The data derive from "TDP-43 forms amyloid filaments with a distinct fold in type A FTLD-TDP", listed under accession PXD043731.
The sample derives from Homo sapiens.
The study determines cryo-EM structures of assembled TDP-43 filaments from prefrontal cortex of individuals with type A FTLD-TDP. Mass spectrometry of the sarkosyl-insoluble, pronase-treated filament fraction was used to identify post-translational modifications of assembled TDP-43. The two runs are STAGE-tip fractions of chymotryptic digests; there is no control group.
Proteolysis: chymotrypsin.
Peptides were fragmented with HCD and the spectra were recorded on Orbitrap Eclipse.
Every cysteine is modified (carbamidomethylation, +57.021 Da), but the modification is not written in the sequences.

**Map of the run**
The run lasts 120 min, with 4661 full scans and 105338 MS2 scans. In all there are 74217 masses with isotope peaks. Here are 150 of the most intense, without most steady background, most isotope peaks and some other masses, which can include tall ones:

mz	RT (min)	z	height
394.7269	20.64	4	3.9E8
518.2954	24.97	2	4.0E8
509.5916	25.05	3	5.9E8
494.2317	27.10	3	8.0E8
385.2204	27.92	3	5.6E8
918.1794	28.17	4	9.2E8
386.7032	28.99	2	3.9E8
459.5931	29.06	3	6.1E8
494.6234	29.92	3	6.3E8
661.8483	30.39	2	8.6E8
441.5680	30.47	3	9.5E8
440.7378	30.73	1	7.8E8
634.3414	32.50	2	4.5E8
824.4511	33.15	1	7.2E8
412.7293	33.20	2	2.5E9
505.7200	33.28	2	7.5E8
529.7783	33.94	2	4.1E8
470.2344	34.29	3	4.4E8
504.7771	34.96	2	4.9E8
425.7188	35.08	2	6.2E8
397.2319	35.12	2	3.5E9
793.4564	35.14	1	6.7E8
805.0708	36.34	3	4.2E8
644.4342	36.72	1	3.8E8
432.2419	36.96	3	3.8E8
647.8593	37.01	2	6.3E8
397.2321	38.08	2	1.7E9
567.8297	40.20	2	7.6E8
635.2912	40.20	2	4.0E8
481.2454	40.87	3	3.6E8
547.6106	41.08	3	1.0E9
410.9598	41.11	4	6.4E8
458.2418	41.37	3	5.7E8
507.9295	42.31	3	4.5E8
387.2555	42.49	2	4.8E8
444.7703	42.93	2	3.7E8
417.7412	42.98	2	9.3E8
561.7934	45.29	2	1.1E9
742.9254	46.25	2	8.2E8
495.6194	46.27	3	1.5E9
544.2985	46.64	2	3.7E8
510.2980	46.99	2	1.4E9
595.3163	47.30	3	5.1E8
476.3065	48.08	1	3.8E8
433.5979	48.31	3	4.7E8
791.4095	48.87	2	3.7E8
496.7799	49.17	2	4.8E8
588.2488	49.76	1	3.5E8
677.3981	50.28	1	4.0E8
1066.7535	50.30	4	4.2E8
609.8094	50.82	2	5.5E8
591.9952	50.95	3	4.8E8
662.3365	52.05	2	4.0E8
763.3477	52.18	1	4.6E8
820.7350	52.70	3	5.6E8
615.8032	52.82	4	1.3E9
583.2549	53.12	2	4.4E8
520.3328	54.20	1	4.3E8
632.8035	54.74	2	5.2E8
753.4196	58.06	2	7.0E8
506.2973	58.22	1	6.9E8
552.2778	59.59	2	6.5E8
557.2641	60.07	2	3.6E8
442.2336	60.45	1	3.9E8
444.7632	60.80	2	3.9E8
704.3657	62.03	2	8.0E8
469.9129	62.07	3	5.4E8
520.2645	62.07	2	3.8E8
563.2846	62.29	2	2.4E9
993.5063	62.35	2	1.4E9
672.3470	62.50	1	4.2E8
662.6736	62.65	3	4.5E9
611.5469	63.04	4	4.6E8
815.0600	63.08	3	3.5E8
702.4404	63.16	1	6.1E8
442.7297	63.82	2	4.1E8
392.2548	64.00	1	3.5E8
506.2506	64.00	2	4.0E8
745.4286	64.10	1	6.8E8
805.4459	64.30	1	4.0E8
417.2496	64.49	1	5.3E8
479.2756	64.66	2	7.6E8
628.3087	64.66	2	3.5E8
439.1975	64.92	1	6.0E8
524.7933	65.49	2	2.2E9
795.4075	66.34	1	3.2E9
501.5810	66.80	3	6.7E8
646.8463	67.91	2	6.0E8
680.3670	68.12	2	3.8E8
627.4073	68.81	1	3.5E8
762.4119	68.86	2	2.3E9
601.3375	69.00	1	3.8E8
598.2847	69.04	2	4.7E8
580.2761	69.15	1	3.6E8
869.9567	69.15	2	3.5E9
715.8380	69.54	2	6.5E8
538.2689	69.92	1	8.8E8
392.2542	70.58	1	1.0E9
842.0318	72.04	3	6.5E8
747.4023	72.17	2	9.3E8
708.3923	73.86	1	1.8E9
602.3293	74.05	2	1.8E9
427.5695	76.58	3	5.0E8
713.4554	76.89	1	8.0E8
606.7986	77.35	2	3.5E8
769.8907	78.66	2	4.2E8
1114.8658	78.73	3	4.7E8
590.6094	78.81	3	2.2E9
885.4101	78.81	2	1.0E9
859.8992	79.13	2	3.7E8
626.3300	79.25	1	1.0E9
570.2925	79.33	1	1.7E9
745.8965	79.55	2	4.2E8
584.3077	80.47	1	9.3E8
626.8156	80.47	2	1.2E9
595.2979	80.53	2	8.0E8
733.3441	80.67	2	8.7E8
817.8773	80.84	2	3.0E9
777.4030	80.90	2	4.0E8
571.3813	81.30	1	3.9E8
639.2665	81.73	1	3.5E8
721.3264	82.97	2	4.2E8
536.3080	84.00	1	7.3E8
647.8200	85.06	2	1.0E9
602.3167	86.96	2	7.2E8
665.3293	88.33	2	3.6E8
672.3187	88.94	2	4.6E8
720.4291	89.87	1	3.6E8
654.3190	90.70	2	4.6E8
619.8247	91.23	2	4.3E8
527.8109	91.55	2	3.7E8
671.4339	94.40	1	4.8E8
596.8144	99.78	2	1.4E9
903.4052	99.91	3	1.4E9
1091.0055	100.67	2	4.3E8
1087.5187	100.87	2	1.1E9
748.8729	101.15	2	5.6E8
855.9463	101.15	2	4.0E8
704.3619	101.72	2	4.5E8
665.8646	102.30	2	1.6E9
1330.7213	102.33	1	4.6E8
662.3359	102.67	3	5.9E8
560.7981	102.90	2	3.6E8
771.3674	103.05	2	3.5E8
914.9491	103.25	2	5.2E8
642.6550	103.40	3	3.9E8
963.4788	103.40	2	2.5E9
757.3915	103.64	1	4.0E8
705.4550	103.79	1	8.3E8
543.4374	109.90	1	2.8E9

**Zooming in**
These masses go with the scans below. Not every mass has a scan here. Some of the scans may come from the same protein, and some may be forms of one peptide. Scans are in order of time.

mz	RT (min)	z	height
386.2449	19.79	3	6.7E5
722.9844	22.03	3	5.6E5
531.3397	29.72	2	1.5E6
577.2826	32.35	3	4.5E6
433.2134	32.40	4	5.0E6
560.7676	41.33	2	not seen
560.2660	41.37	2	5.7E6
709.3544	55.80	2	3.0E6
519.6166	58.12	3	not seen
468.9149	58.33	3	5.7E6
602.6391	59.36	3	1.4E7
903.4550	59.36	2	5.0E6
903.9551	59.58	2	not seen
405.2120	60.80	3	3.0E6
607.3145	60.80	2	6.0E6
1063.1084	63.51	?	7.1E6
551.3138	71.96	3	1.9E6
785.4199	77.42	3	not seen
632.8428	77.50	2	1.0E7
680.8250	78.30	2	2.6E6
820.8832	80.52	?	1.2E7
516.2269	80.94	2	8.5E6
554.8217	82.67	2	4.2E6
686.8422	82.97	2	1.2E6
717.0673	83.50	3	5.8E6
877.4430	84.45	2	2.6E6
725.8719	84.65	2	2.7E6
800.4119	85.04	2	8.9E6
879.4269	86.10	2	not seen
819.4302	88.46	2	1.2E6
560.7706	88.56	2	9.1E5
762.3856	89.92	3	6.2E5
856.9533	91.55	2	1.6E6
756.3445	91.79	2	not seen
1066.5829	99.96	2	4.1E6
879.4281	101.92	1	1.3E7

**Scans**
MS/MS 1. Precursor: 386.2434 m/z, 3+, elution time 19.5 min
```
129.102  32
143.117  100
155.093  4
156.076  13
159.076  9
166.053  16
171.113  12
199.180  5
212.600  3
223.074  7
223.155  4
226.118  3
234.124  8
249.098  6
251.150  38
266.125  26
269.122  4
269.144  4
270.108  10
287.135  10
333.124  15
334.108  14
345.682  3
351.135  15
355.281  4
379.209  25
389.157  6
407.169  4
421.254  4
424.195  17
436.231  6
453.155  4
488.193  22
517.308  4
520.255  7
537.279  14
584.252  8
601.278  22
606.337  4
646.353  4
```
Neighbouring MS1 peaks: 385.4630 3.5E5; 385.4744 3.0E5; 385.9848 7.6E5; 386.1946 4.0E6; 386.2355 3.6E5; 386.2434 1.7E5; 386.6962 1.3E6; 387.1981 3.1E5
Candidate: RLLKQRIET (55%)
Interpreted peaks: a3 (355.281), y6-NH3²⁺ (379.209), y5 (646.353)

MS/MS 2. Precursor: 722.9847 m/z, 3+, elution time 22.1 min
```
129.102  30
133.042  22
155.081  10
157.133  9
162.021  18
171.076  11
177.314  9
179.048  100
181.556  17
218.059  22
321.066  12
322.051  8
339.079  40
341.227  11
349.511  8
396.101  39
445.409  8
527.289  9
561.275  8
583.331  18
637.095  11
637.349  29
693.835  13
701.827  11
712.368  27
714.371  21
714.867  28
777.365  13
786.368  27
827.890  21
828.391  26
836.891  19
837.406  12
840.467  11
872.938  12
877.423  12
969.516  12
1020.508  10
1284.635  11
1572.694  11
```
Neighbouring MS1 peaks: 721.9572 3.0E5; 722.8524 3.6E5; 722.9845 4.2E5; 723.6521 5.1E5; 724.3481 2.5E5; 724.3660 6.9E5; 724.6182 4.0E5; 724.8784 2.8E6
Candidate: ALRAGNEKEEGETADTVGCC (99%)
Source protein: DNA topoisomerase 1 (TOP1, P11387)
Interpreted peaks: Imm-C(cam) (133.042), a2 (157.133), y1 (179.048), internal-GC (218.059), y2-H2O (321.066), y2 (339.079), b3 (341.227), y3 (396.101), b6 (583.331), b7 (712.368), b15-H2O²⁺ (777.365), b15²⁺ (786.368), b16-H2O²⁺ (827.890), b16-H2O²⁺ iso1 (828.391), b16²⁺ (836.891), b8 (840.467), b17-H2O²⁺ (877.423), b9 (969.516)

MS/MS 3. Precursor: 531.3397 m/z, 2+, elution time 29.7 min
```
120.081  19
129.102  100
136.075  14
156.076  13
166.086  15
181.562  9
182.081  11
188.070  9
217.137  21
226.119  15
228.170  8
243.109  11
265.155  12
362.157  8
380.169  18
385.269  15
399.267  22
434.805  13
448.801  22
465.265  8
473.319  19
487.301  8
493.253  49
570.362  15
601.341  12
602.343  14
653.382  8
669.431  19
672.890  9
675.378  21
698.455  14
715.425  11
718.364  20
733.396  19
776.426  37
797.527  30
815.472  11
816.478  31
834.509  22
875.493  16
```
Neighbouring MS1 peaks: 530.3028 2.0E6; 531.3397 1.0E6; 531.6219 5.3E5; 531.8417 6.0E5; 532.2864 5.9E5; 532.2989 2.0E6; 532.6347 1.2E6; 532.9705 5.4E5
Candidate: VKKDKVVVF (75%)
Source protein: Glutaredoxin-related protein 5, mitochondrial (GLRX5, Q86SX6), if the peptide is right
Interpreted peaks: Imm-F (120.081), y1 (166.086), b2 (228.170), y2 (265.155), b7²⁺ (399.267), b8²⁺ (448.801), b6 (698.455), b7 (797.527), y7 (834.509)

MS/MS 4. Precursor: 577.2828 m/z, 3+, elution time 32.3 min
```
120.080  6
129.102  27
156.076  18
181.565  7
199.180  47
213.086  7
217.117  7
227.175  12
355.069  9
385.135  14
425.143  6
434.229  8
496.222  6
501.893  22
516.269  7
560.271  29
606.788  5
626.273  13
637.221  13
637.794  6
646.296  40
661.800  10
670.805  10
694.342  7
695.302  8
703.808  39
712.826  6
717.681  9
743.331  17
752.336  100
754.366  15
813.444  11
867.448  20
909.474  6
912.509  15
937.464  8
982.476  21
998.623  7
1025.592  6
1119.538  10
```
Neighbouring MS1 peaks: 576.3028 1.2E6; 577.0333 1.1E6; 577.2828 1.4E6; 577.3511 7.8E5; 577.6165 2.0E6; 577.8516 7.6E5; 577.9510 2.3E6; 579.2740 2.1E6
Candidate: ILPDGDHDLKRCQY (99%)
Source protein: Fructose-bisphosphate aldolase A (ALDOA, P04075) (or a close relative)
Interpreted peaks: a2 (199.180), internal-PD (213.086), b2 (227.175), internal-PDGD (385.135), internal-DGDH (425.143), y6²⁺ (434.229), y12³⁺ (501.893), y8²⁺ (560.271), y4 (626.273), internal-PDGDHD (637.221), y10²⁺ (646.296), y11-NH3²⁺ (695.302), y11²⁺ (703.808), y12-H2O²⁺ (743.331), y12²⁺ (752.336), y5 (754.366), y6 (867.448), y7 (982.476), y8 (1119.538)

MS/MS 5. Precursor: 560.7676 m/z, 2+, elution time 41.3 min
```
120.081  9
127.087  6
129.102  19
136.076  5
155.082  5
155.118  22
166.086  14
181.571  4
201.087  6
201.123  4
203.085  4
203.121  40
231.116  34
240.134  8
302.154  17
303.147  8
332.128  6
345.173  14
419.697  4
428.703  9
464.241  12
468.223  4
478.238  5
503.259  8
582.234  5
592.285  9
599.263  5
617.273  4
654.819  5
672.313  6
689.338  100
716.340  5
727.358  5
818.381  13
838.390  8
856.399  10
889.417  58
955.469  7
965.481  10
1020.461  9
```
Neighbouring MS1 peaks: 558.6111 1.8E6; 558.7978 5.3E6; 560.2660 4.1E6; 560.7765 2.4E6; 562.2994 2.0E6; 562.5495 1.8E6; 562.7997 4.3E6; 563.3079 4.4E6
Candidate: VMAEPSSGRW isolated at M+1 (99%)
Source protein: Membrane-associated phosphatidylinositol transfer protein 3 (PITPNM3, Q9BZ71)
Interpreted peaks: internal-AE (201.087), internal-MA (203.085), a2 (203.121), b2 (231.116), b3 (302.154), internal-MAE (332.128), y6²⁺ (345.173), y5 (592.285), y6-NH3 (672.313), y6 (689.338), y7 (818.381), y8 (889.417), y9 (1020.461)

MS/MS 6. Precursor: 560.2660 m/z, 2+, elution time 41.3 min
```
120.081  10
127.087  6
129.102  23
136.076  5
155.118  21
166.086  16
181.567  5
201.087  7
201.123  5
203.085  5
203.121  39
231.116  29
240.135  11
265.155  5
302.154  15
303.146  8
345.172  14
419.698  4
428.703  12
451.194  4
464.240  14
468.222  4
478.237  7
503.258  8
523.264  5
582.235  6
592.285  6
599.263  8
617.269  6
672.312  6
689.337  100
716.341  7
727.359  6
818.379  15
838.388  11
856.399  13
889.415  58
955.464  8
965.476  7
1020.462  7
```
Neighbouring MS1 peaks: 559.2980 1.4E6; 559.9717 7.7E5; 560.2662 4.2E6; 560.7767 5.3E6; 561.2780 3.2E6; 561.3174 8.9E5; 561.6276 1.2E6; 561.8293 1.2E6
Candidate: VMAEPSSGRW (99%)
Source protein: Membrane-associated phosphatidylinositol transfer protein 3 (PITPNM3, Q9BZ71)
Interpreted peaks: internal-AE (201.087), internal-MA (203.085), a2 (203.121), b2 (231.116), b3 (302.154), y6²⁺ (345.172), y5 (592.285), y6-NH3 (672.312), y6 (689.337), y7 (818.379), y8 (889.415), y9 (1020.462)

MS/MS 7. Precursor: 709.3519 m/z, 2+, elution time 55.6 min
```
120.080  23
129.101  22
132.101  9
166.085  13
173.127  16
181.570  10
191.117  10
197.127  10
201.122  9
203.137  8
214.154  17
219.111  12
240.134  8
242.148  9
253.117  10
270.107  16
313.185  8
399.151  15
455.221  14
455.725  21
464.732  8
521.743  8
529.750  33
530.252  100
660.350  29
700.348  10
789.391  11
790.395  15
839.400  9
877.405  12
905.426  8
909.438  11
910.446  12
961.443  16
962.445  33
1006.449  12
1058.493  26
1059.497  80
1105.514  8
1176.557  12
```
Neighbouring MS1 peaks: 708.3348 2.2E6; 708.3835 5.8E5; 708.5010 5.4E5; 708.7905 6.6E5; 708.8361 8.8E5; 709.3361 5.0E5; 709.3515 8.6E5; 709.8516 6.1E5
Candidate: QLAVEAESEQKW (90%)
Source protein: Coatomer subunit beta' (COPB2, P35606)
Interpreted peaks: a2 (214.154), b2 (242.148), b3 (313.185), precursor-H2O²⁺ (700.348), y7 (877.405), y8 (1006.449), y9 (1105.514), y10 (1176.557)

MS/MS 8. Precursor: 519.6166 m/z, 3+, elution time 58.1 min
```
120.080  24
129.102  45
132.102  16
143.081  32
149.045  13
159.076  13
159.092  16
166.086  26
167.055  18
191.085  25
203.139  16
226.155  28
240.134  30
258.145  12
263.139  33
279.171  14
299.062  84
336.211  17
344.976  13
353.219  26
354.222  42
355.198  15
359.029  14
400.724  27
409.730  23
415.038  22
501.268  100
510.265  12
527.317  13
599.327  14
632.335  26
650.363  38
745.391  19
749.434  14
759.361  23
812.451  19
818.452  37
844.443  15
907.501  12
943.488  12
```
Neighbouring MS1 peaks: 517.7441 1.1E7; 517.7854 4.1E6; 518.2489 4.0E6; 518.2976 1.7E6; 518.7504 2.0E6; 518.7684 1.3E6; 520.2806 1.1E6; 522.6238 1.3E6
Candidate: SMADKVLPTIPKEQ (60%); or GVTESTRILGYTFL (20%)
Different peptides fit this precursor.
Source protein: Coatomer subunit beta' (COPB2, P35606), if the peptide is right
Interpreted peaks for the first candidate: a2 (191.085), y4 (501.268), b7 (745.391), y7 (812.451), b9 (943.488)

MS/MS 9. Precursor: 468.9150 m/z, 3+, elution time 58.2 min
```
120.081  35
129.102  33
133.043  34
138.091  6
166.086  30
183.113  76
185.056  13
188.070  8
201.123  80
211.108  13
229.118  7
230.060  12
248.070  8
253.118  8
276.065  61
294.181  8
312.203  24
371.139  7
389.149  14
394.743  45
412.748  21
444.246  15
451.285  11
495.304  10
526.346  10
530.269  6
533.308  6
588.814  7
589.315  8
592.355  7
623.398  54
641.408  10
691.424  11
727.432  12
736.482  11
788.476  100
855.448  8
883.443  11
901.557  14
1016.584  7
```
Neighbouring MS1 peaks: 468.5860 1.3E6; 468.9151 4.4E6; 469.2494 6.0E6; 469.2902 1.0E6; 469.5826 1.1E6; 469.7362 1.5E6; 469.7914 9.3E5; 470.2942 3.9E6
Candidate: EVCDLPVRAAKF (99%)
Source protein: Coatomer subunit beta' (COPB2, P35606)
Interpreted peaks: Imm-F (120.081), Imm-C(cam) (133.043), y1 (166.086), y3²⁺ (183.113), a2 (201.123), b2-H2O (211.108), b2 (229.118), internal-CD-CO (248.070), internal-CD (276.065), y2 (294.181), b3-H2O (371.139), b3 (389.149), y7²⁺ (394.743), y8²⁺ (451.285), internal-PVRAA (495.304), y10²⁺ (588.814), y10²⁺ iso1 (589.315), y5 (592.355), internal-PVRAAK (623.398), y6 (691.424), y7 (788.476), y8 (901.557), y9 (1016.584)

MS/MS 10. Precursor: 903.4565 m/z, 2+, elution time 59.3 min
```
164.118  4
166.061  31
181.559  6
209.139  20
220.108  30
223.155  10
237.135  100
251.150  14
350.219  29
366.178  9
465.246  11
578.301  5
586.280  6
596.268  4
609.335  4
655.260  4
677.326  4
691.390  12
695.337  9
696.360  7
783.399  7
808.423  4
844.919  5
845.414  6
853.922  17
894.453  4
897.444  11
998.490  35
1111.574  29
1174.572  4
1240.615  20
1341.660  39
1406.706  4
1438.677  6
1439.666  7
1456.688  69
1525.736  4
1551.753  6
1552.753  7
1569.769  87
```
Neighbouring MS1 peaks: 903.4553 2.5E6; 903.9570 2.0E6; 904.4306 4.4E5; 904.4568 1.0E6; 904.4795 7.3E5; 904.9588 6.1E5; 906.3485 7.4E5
Candidate: VHLDTEITNSSGRITY (99%)
Source protein: Membrane-associated phosphatidylinositol transfer protein 3 (PITPNM3, Q9BZ71)
Interpreted peaks: a2 (209.139), internal-HL-CO (223.155), b2 (237.135), internal-HL (251.150), b3 (350.219), internal-HLD (366.178), b4 (465.246), y5 (609.335), b6-H2O (677.326), b6 (695.337), y6 (696.360), y7 (783.399), b7 (808.423), y15-H2O²⁺ (844.919), y15-NH3²⁺ (845.414), y15²⁺ (853.922), precursor-H2O²⁺ (894.453), y8 (897.444), y9 (998.490), y10 (1111.574), y11 (1240.615), y12 (1341.660), y13-H2O (1438.677), y13-NH3 (1439.666), y13 (1456.688), y14-H2O (1551.753), y14-NH3 (1552.753), y14 (1569.769)

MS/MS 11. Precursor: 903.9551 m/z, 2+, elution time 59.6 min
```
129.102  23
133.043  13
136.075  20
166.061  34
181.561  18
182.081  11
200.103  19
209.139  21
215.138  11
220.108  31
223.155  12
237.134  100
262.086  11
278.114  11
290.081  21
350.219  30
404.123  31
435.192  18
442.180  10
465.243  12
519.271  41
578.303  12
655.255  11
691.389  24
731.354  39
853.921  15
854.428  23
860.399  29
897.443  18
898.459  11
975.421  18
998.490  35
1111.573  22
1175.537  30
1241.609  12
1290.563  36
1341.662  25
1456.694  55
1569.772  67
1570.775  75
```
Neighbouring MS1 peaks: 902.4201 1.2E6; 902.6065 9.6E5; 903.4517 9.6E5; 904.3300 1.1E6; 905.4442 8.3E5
Candidate: VHLDTEITNSSGRITY isolated at M+1 (99%)
Source protein: Membrane-associated phosphatidylinositol transfer protein 3 (PITPNM3, Q9BZ71)
Interpreted peaks: Imm-Y (136.075), y1 (182.081), a2 (209.139), internal-IT (215.138), b2 (237.134), b3 (350.219), b4 (465.243), y15²⁺ (853.921), y15²⁺ iso1 (854.428), y8 (897.443), y9 (998.490), y10 (1111.573), y12 (1341.662), y13 (1456.694), y14 (1569.772), y14 iso1 (1570.775)

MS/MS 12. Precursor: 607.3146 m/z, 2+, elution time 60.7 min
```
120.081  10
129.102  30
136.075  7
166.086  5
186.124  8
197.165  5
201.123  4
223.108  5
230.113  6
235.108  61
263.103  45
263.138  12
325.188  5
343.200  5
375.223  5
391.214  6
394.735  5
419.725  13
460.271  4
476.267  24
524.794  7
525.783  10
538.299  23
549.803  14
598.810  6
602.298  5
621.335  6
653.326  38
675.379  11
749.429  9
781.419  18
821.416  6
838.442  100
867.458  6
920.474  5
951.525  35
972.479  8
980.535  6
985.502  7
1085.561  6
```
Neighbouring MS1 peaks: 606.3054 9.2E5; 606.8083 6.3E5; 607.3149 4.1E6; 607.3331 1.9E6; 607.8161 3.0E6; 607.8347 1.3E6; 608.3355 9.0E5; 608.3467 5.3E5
Candidate: DFLGKDSIRY (99%)
Source protein: DNA topoisomerase 1 (TOP1, P11387)
Interpreted peaks: Imm-F (120.081), Imm-Y (136.075), internal-GK (186.124), internal-SI (201.123), a2 (235.108), b2 (263.103), y6²⁺ (391.214), y7²⁺ (419.725), y8²⁺ (476.267), y4 (538.299), y9²⁺ (549.803), y5 (653.326), y6 (781.419), y7-NH3 (821.416), y7 (838.442), y8 (951.525)

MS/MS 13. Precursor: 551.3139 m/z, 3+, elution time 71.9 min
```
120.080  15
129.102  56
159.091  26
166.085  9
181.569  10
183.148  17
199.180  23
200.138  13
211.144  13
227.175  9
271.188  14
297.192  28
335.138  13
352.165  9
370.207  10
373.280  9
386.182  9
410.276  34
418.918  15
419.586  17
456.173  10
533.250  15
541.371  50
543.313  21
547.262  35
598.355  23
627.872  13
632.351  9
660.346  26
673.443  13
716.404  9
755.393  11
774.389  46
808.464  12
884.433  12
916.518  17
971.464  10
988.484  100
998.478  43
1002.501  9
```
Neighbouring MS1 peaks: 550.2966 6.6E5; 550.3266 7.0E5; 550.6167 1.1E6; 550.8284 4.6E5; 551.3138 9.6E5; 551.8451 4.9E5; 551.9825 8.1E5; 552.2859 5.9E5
Candidate: KELTAPDENIPAKIL (90%)
Source protein: DNA topoisomerase 1 (TOP1, P11387)
Interpreted peaks: y2-H2O (227.175), y5²⁺ (271.188), internal-PAK (297.192), y3 (373.280), internal-IPAK (410.276), internal-PDEN (456.173), y5 (541.371), b5 (543.313), y12-H2O²⁺ (632.351), b7 (755.393), b8 (884.433), b9 (998.478)

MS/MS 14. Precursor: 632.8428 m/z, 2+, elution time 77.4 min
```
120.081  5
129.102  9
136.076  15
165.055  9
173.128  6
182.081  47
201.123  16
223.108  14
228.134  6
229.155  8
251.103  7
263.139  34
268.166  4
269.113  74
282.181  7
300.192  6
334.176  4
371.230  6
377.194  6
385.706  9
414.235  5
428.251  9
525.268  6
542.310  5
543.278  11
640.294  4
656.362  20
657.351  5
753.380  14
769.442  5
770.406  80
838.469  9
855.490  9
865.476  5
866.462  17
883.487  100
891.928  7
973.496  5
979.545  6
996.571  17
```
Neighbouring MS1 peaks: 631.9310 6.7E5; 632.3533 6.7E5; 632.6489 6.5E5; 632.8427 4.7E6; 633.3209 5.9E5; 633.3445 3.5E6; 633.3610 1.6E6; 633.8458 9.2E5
Candidate: LGDKELNIISY (99%)
Source protein: Coatomer subunit beta' (COPB2, P35606)
Interpreted peaks: Imm-Y (136.076), internal-IS-CO (173.128), y1 (182.081), internal-IS (201.123), internal-LN (228.134), y2-H2O (251.103), b5-H2O²⁺ (263.139), y2 (269.113), internal-KEL (371.230), b7-NH3²⁺ (377.194), b7²⁺ (385.706), b4 (414.235), internal-NIIS (428.251), b5-H2O (525.268), b10²⁺ (542.310), b5 (543.278), b6 (656.362), b7-NH3 (753.380), b7 (770.406), a8 (855.490), b8-H2O (865.476), b8-NH3 (866.462), b8 (883.487), y8 (979.545), b9 (996.571)

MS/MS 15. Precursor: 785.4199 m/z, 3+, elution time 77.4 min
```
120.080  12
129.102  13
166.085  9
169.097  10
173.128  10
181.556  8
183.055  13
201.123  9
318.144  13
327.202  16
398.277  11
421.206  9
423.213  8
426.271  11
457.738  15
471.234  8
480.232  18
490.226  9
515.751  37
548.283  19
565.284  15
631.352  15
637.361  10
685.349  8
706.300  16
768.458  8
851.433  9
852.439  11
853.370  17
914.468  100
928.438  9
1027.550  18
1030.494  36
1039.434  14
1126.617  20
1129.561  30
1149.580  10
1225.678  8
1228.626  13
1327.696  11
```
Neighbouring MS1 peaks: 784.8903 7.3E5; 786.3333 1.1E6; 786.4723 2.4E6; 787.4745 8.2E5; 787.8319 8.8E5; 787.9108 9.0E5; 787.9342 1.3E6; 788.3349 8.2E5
Candidate: RIYDPQEGAVVVLPADSQQRL (90%)
Source protein: Testis-expressed protein 10 (TEX10, Q9NXF1)
Interpreted peaks: internal-PA (169.097), internal-GAVV (327.202), y8²⁺ (457.738), b8²⁺ (480.232), b9²⁺ (515.751), b4 (548.283), b10²⁺ (565.284), y5 (631.352), y8 (914.468), y9 (1027.550), b9 (1030.494), y10 (1126.617), b10 (1129.561), y11 (1225.678), b11 (1228.626), b12 (1327.696)

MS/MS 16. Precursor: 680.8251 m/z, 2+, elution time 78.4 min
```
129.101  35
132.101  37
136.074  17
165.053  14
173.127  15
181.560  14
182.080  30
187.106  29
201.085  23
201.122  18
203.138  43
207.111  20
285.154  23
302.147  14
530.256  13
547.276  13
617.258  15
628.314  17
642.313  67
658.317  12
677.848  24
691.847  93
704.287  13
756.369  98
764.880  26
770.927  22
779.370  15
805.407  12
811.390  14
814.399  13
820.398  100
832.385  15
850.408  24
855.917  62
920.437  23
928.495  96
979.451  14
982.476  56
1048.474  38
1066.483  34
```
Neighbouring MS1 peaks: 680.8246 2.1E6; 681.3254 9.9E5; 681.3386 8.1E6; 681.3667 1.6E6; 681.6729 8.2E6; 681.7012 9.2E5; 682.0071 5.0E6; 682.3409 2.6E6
Candidate: SFKPDFGAESIY (90%)
Source protein: Coatomer subunit beta' (COPB2, P35606)
Interpreted peaks: Imm-Y (136.074), y1 (182.080), a2 (207.111), b7 (779.370), b8 (850.408), b9 (979.451), b10-H2O (1048.474), b10 (1066.483)

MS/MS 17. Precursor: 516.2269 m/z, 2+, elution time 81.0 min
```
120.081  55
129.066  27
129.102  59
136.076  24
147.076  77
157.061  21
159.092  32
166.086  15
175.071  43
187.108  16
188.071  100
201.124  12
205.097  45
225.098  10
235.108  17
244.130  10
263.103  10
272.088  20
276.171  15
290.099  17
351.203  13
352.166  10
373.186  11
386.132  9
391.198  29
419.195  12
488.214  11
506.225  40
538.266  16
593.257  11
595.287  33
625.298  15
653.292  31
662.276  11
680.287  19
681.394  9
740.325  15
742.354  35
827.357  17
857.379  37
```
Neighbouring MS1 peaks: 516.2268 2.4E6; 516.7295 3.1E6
Candidate: SSDFKDFW (99%)
Source protein: Formin-2 (FMN2, Q9NZ56)
Interpreted peaks: Imm-F (120.081), a2 (147.076), b2-H2O (157.061), Imm-W (159.092), b2 (175.071), y1 (205.097), internal-DF-CO (235.108), internal-KD (244.130), internal-DF (263.103), b3-H2O (272.088), internal-FK (276.171), b3 (290.099), y2 (352.166), internal-DFK (391.198), internal-DFKD (506.225), internal-FKDF (538.266), y4 (595.287), b6-H2O (662.276), b6 (680.287), y5 (742.354), b7 (827.357), y6 (857.379)

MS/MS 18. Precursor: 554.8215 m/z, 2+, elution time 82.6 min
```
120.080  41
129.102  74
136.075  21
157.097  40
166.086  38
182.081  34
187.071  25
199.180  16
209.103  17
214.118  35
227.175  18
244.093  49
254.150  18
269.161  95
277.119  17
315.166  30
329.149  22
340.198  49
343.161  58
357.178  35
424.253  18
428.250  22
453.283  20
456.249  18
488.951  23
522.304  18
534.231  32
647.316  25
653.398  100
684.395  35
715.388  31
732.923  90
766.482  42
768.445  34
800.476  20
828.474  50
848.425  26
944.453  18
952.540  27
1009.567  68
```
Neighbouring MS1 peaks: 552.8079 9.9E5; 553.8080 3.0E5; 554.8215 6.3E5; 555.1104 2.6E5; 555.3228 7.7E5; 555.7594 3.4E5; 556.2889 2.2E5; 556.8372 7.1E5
Candidate: VGGEIVTIAHL (99%)
Source protein: Coatomer subunit beta' (COPB2, P35606)
Interpreted peaks: a2 (129.102), b2 (157.097), internal-GE (187.071), internal-AH (209.103), b3 (214.118), internal-GGE (244.093), y2 (269.161), a4 (315.166), y3 (340.198), b4 (343.161), internal-GGEI (357.178), a5 (428.250), y4 (453.283), b5 (456.249), y6 (653.398), y7 (766.482), y9 (952.540), y10 (1009.567)

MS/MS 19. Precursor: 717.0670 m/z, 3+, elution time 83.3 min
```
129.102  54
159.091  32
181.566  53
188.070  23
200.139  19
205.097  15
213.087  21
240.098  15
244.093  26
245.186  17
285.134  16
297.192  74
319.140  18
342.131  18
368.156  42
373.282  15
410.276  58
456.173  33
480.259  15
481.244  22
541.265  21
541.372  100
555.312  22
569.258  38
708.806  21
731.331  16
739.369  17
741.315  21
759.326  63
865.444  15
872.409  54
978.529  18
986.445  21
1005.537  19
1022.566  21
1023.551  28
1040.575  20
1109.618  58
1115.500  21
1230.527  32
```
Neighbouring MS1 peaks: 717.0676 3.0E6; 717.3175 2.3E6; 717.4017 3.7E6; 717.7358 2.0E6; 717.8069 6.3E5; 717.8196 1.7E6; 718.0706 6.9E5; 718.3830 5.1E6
Compared with scan 13, the neutral mass is about 497.26 Da heavier. The peaks in common include that scan's y3 and y5. Shifted by that mass: that scan's b5 to 1040.575 (b9 here).
Candidate: QQQLKELTAPDENIPAKIL (60%)
Source protein: DNA topoisomerase 1 (TOP1, P11387), if the peptide is right
Interpreted peaks: b2-NH3 (240.098), y2 (245.186), internal-PAK (297.192), internal-PDE (342.131), b3-NH3 (368.156), y3 (373.282), internal-IPAK (410.276), internal-PDEN (456.173), b4-H2O (480.259), b4-NH3 (481.244), y5 (541.372), y10²⁺ (555.312), internal-PDENI (569.258), b13-H2O²⁺ (739.369), b9-H2O (1022.566), b9-NH3 (1023.551), b9 (1040.575), y10 (1109.618)

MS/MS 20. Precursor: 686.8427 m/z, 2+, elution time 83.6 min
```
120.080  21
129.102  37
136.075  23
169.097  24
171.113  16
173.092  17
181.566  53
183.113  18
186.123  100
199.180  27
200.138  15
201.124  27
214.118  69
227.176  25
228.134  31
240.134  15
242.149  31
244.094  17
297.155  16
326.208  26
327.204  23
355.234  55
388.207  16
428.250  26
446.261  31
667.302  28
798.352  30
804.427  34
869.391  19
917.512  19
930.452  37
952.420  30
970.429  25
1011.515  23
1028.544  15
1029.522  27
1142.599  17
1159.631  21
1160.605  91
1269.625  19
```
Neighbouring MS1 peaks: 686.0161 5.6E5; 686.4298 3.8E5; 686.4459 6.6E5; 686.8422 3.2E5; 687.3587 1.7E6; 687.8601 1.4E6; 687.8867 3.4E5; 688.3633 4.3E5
Candidate: SHEEIAMATVTAL (90%)
Source protein: Fructose-bisphosphate aldolase A (ALDOA, P04075)
Interpreted peaks: b6 (667.302), b7 (798.352), b8 (869.391), b9-H2O (952.420), b9 (970.429)

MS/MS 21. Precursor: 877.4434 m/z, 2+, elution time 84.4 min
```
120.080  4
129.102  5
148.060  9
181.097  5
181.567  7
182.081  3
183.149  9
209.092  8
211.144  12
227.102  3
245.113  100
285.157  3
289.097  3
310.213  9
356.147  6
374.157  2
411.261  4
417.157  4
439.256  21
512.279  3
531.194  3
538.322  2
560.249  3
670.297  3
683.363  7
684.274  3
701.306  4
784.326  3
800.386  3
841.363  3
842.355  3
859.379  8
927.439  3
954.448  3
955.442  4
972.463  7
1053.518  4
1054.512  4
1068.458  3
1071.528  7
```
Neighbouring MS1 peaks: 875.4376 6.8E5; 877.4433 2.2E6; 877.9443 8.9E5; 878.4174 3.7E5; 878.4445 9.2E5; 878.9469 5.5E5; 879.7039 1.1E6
Candidate: ASICQQNGIVPIVEPE (85%)
Source protein: Fructose-bisphosphate aldolase A (ALDOA, P04075) (or a close relative)
Interpreted peaks: y1 (148.060), internal-PI-CO (183.149), internal-PI (211.144), y2-H2O (227.102), y2 (245.113), internal-NGI (285.157), internal-CQ (289.097), internal-IVP (310.213), y3-H2O (356.147), y3 (374.157), internal-CQQ (417.157), internal-PIVE (439.256), b5 (560.249), b6-H2O (670.297), y6 (683.363), b8-H2O (841.363), b8-NH3 (842.355), b8 (859.379), b9-H2O (954.448), b9-NH3 (955.442), b9 (972.463), b10-H2O (1053.518), b10-NH3 (1054.512), b10 (1071.528)

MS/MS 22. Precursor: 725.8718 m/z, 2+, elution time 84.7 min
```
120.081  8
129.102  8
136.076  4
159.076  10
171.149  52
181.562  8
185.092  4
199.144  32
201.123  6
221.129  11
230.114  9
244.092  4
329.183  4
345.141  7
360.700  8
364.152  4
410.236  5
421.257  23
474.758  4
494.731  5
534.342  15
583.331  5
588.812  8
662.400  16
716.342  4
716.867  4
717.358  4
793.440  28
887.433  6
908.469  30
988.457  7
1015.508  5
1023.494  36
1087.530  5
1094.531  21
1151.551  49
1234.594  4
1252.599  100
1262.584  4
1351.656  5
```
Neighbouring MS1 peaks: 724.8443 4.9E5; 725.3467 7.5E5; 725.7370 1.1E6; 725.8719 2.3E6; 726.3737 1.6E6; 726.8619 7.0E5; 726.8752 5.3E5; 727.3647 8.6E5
Candidate: VVTGADDMQIRVF (99%)
Source protein: Coatomer subunit beta' (COPB2, P35606)
Interpreted peaks: Imm-F (120.081), internal-TG (159.076), a2 (171.149), b2 (199.144), internal-VT (201.123), internal-TGA (230.114), internal-GAD (244.092), internal-VTGA (329.183), internal-TGAD (345.141), b5-H2O (410.236), y3 (421.257), y4 (534.342), y5 (662.400), precursor-H2O²⁺ (716.867), precursor-NH3²⁺ (717.358), y6 (793.440), y7 (908.469), y8 (1023.494), y9 (1094.531), y10 (1151.551), y11-H2O (1234.594), y11 (1252.599)

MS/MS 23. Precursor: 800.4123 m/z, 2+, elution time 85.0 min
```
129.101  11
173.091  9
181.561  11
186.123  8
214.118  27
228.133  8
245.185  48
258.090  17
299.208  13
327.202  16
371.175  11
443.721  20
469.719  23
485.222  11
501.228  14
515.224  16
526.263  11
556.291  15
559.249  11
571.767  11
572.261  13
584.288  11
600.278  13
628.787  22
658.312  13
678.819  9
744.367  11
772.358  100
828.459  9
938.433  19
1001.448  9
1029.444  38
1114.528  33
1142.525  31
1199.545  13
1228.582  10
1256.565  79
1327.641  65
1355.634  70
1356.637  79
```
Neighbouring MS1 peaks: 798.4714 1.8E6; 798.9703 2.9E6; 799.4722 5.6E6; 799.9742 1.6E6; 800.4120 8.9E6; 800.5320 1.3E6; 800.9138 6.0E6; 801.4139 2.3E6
Candidate: TADDRVNPCIGGVIL (99%)
Source protein: Fructose-bisphosphate aldolase A (ALDOA, P04075)
Interpreted peaks: b2 (173.091), internal-VN-CO (186.123), internal-VN (214.118), internal-IGG (228.133), y2 (245.185), internal-PC (258.090), internal-IGGV (327.202), internal-PCI (371.175), b9²⁺ (515.224), b5 (559.249), b10²⁺ (571.767), internal-PCIGGV (584.288), b11²⁺ (600.278), b12²⁺ (628.787), b6 (658.312), a7 (744.367), b7 (772.358), y8 (828.459), a9 (1001.448), b9 (1029.444), a10 (1114.528), b10 (1142.525), b11 (1199.545), b12 (1256.565), a13 (1327.641), b13 (1355.634), b13 iso1 (1356.637)

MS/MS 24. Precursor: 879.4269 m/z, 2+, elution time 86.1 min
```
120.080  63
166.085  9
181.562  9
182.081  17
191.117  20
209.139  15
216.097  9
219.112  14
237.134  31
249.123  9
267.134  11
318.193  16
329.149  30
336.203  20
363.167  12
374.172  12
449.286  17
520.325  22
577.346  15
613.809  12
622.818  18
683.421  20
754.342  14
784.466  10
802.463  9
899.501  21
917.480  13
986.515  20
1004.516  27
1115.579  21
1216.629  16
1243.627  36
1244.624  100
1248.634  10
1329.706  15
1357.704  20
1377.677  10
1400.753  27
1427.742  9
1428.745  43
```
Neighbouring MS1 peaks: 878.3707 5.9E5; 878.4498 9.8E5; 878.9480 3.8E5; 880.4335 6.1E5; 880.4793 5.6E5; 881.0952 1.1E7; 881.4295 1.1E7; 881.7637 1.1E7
Candidate: HVVIAGPQDSPFEGGTF (99%)
Source protein: Ubiquitin-conjugating enzyme E2 N (UBE2N, P61088)
Interpreted peaks: Imm-F (120.080), y1 (166.085), a2 (209.139), internal-GGT (216.097), b2 (237.134), y2-H2O (249.123), y2 (267.134), b3-H2O (318.193), b3 (336.203), y4-H2O (363.167), internal-PFE (374.172), b4 (449.286), b5 (520.325), b6 (577.346), y7 (754.342), b8 (802.463), b9 (917.480), b10-H2O (986.515), b10 (1004.516), b12 (1248.634), b13 (1377.677)
Probably co-isolated: VNSRLITNSEEIAFY (2+), giving y1 (182.081), y2 (329.149), b6 (683.421), b7 (784.466), b11 (1243.627), b13 (1427.742)

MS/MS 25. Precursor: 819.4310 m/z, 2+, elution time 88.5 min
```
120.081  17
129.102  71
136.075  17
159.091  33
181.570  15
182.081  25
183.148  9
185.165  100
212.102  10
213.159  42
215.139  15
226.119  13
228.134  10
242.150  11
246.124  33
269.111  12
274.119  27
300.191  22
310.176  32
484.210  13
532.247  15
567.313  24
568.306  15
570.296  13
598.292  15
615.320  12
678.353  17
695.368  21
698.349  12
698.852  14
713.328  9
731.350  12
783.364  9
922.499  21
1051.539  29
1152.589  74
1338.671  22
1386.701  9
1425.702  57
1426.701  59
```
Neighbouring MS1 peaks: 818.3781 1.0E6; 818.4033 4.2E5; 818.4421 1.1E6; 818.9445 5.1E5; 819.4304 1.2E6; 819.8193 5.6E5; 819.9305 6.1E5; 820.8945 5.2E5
Candidate: LVSWTENIQGSIKY (99%)
Source protein: DNA topoisomerase 1 (TOP1, P11387)
Interpreted peaks: Imm-Y (136.075), Imm-W (159.091), y1 (182.081), a2 (185.165), b2 (213.159), internal-NI (228.134), internal-IQ (242.150), internal-SW-CO (246.124), internal-SW (274.119), b3 (300.191), y2 (310.176), y5 (567.313), y6 (695.368), b6-H2O (698.349), y8 (922.499), y9 (1051.539), y10 (1152.589), y11 (1338.671), y12 (1425.702), y12 iso1 (1426.701)

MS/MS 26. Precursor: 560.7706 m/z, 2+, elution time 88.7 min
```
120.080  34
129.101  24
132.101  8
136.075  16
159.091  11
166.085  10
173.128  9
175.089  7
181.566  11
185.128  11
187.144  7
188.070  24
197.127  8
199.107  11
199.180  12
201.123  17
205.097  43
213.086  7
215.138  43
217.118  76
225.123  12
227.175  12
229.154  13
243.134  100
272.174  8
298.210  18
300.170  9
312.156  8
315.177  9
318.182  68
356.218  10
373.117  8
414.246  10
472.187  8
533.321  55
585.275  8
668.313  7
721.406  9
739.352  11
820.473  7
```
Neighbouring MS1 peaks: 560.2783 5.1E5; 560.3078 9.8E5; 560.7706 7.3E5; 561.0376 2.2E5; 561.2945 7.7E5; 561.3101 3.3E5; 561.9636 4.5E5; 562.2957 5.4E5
Candidate: CPDVLTAFPT (80%)
Source protein: Membrane-associated phosphatidylinositol transfer protein 3 (PITPNM3, Q9BZ71), if the peptide is right
Interpreted peaks: Imm-F (120.080), y2-H2O (199.107), y2 (217.118), internal-PDV (312.156), b3 (373.117), b4 (472.187), b5 (585.275), b6-H2O (668.313), b7-H2O (739.352)

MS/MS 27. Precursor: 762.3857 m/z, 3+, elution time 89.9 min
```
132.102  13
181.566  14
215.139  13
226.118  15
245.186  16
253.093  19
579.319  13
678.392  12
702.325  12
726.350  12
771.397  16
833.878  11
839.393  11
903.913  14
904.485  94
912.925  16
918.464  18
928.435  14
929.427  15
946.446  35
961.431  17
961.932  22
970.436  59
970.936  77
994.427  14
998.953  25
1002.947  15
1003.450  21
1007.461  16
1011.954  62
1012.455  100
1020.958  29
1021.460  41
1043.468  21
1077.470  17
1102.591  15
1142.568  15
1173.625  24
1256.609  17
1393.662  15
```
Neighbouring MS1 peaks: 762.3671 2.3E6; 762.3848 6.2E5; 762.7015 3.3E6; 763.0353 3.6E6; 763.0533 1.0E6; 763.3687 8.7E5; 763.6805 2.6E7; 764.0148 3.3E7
Candidate: KDESETPAAGGPQLPEVSLGRF (60%)
Source protein: Membrane-associated phosphatidylinositol transfer protein 3 (PITPNM3, Q9BZ71), if the peptide is right
Interpreted peaks: b2-H2O (226.118), y5 (579.319), y6 (678.392), y8 (904.485), b9 (929.427), b11 (1043.468)
Probably co-isolated: ELDGRMPFPVNHGASSEDTLL (3+), giving y1 (132.102), y2 (245.186), b6 (702.325), b8 (946.446), b10 (1142.568), b11 (1256.609), b12 (1393.662)

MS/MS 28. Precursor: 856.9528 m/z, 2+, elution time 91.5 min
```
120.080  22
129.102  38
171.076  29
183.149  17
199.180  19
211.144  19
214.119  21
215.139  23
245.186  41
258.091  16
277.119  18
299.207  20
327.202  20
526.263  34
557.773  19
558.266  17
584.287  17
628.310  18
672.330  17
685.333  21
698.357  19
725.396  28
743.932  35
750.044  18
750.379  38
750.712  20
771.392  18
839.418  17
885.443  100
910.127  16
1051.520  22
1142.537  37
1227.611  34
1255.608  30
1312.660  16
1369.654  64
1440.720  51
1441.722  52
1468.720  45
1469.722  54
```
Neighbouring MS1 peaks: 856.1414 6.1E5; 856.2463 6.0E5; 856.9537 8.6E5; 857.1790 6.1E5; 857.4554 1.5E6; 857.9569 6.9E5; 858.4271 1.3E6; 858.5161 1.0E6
Relative to scan 23, the neutral mass is about 113.08 Da heavier. Shared peaks include that scan's y2. Moved by the same mass, divided by the ion's charge: scan 23's b5 to 672.330 (b6 here), b6 to 771.392 (b7 here), b7 to 885.443 (b8 here), b10 to 1255.608 (b11 here), b10²⁺ to 628.310 (b11²⁺ here).
Candidate: LTADDRVNPCIGGVIL (99%)
Source protein: Fructose-bisphosphate aldolase A (ALDOA, P04075)
Interpreted peaks: internal-GGV (214.119), b2 (215.139), y2 (245.186), internal-IGGV (327.202), internal-PCIGGV (584.287), b11²⁺ (628.310), b6 (672.330), b13²⁺ (685.333), b7 (771.392), b8 (885.443), a11 (1227.611), b11 (1255.608), b13 (1369.654), a14 (1440.720), a14 iso1 (1441.722), b14 (1468.720), b14 iso1 (1469.722)

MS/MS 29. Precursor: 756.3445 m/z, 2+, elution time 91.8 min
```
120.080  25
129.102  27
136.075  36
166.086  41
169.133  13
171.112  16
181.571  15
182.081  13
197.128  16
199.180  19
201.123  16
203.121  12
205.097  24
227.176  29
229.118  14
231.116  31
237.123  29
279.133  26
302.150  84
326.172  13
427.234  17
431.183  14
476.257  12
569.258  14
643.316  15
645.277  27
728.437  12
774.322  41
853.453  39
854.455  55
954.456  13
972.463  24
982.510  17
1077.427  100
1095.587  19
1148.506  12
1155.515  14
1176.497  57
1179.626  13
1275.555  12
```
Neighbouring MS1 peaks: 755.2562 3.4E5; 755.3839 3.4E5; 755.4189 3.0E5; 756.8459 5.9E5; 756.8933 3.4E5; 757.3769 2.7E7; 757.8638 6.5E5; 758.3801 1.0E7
Candidate: HASYWESTDVVAF (99%)
Source protein: Membrane-associated phosphatidylinositol transfer protein 3 (PITPNM3, Q9BZ71)
Interpreted peaks: Imm-F (120.080), Imm-Y (136.075), y1 (166.086), y2 (237.123), b7²⁺ (431.183), b5 (645.277), b6 (774.322), b9 (1077.427), a10 (1148.506), b10 (1176.497), b11 (1275.555)

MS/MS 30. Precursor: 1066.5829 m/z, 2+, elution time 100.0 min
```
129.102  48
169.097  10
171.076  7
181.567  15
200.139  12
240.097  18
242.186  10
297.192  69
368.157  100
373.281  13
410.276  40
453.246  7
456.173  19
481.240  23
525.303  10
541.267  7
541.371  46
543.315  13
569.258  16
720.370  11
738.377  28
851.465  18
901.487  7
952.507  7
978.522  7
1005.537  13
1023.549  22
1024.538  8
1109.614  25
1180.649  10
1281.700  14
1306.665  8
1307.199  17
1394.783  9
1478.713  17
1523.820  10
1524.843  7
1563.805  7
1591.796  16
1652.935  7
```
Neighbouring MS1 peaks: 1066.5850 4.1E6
Relative to scan 13, this peptide measures about 480.23 Da heavier. The peaks in common include that scan's y3 and y5. Shifted by that mass: that scan's b5 to 1023.549 (b9 here), b9 to 1478.713 (b13 here).
Candidate: [-17.0265]-QQQLKELTAPDENIPAKIL (99%)
Source protein: DNA topoisomerase 1 (TOP1, P11387)
Interpreted peaks: internal-AP (169.097), internal-AK (200.139), b2 (240.097), internal-LK (242.186), internal-PAK (297.192), b3 (368.157), y3 (373.281), internal-IPAK (410.276), a4 (453.246), internal-PDEN (456.173), b4 (481.240), y5 (541.371), internal-PDENI (569.258), b6-H2O (720.370), b6 (738.377), b7 (851.465), b8 (952.507), b9-H2O (1005.537), b9 (1023.549), y10 (1109.614), y11 (1180.649), y12 (1281.700), y13 (1394.783), b13 (1478.713), y14 (1523.820), a14 (1563.805), b14 (1591.796)

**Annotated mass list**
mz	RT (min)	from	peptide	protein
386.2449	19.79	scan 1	RLLKQRIET (uncertain)	-
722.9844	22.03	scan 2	ALRAGNEKEEGETADTVGCC	TOP1
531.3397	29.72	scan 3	VKKDKVVVF (uncertain)	GLRX5, if the peptide is right
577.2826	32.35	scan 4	ILPDGDHDLKRCQY	ALDOA (or a close relative)
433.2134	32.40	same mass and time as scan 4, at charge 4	ILPDGDHDLKRCQY	ALDOA (or a close relative)
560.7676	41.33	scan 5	VMAEPSSGRW isolated at M+1	PITPNM3
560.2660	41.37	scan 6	VMAEPSSGRW	PITPNM3
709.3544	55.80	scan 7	QLAVEAESEQKW	COPB2
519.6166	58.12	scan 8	SMADKVLPTIPKEQ (uncertain)	COPB2, if the peptide is right
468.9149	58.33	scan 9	EVCDLPVRAAKF	COPB2
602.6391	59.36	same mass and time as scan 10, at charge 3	VHLDTEITNSSGRITY	PITPNM3
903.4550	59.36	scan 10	VHLDTEITNSSGRITY	PITPNM3
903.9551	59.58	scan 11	VHLDTEITNSSGRITY isolated at M+1	PITPNM3
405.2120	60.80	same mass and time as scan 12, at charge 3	DFLGKDSIRY	TOP1
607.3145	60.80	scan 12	DFLGKDSIRY	TOP1
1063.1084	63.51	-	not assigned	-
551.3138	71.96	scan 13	KELTAPDENIPAKIL	TOP1
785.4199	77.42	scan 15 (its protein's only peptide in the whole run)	RIYDPQEGAVVVLPADSQQRL	TEX10 (rests on one peptide)
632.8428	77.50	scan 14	LGDKELNIISY	COPB2
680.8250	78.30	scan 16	SFKPDFGAESIY	COPB2
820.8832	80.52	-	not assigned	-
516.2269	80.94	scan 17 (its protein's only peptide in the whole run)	SSDFKDFW	FMN2 (rests on one peptide)
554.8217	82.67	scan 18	VGGEIVTIAHL	COPB2
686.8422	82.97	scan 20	SHEEIAMATVTAL	ALDOA
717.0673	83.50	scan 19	QQQLKELTAPDENIPAKIL (uncertain)	TOP1, if the peptide is right
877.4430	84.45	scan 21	ASICQQNGIVPIVEPE	ALDOA (or a close relative)
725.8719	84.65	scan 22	VVTGADDMQIRVF	COPB2
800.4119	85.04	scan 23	TADDRVNPCIGGVIL	ALDOA
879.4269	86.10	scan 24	HVVIAGPQDSPFEGGTF	UBE2N
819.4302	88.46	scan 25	LVSWTENIQGSIKY	TOP1
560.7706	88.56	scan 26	CPDVLTAFPT (uncertain)	PITPNM3, if the peptide is right
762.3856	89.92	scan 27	KDESETPAAGGPQLPEVSLGRF (uncertain)	PITPNM3, if the peptide is right
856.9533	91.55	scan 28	LTADDRVNPCIGGVIL	ALDOA
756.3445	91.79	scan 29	HASYWESTDVVAF	PITPNM3
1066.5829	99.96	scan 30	[-17.0265]-QQQLKELTAPDENIPAKIL	TOP1
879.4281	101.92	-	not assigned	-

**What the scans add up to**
- Scans 2, 12, 13, 25 and 30: 5 peptides of DNA topoisomerase 1 (TOP1, P11387). These scans cover residues 413-426, 486-505, 528-537 and 599-617 of its 765 residues. Scan 19 may belong here too.
- Scans 4, 20, 21, 23 and 28: 5 peptides of Fructose-bisphosphate aldolase A (ALDOA, P04075). These scans cover residues 64-79, 175-204 and 245-257 of its 364 residues. 2 of the peptides could also come from a close relative.
- Scans 5, 6, 10, 11 and 29: 3 peptides of Membrane-associated phosphatidylinositol transfer protein 3 (PITPNM3, Q9BZ71). These scans cover residues 575-587 and 674-699 of its 974 residues. Scans 26 and 27 may belong here too.
- Scans 7, 9, 14, 16, 18 and 22: 6 peptides of Coatomer subunit beta' (COPB2, P35606). These scans cover residues 54-65, 72-84, 423-434, 547-557, 575-585 and 659-670 of its 906 residues. Scan 8 may belong here too.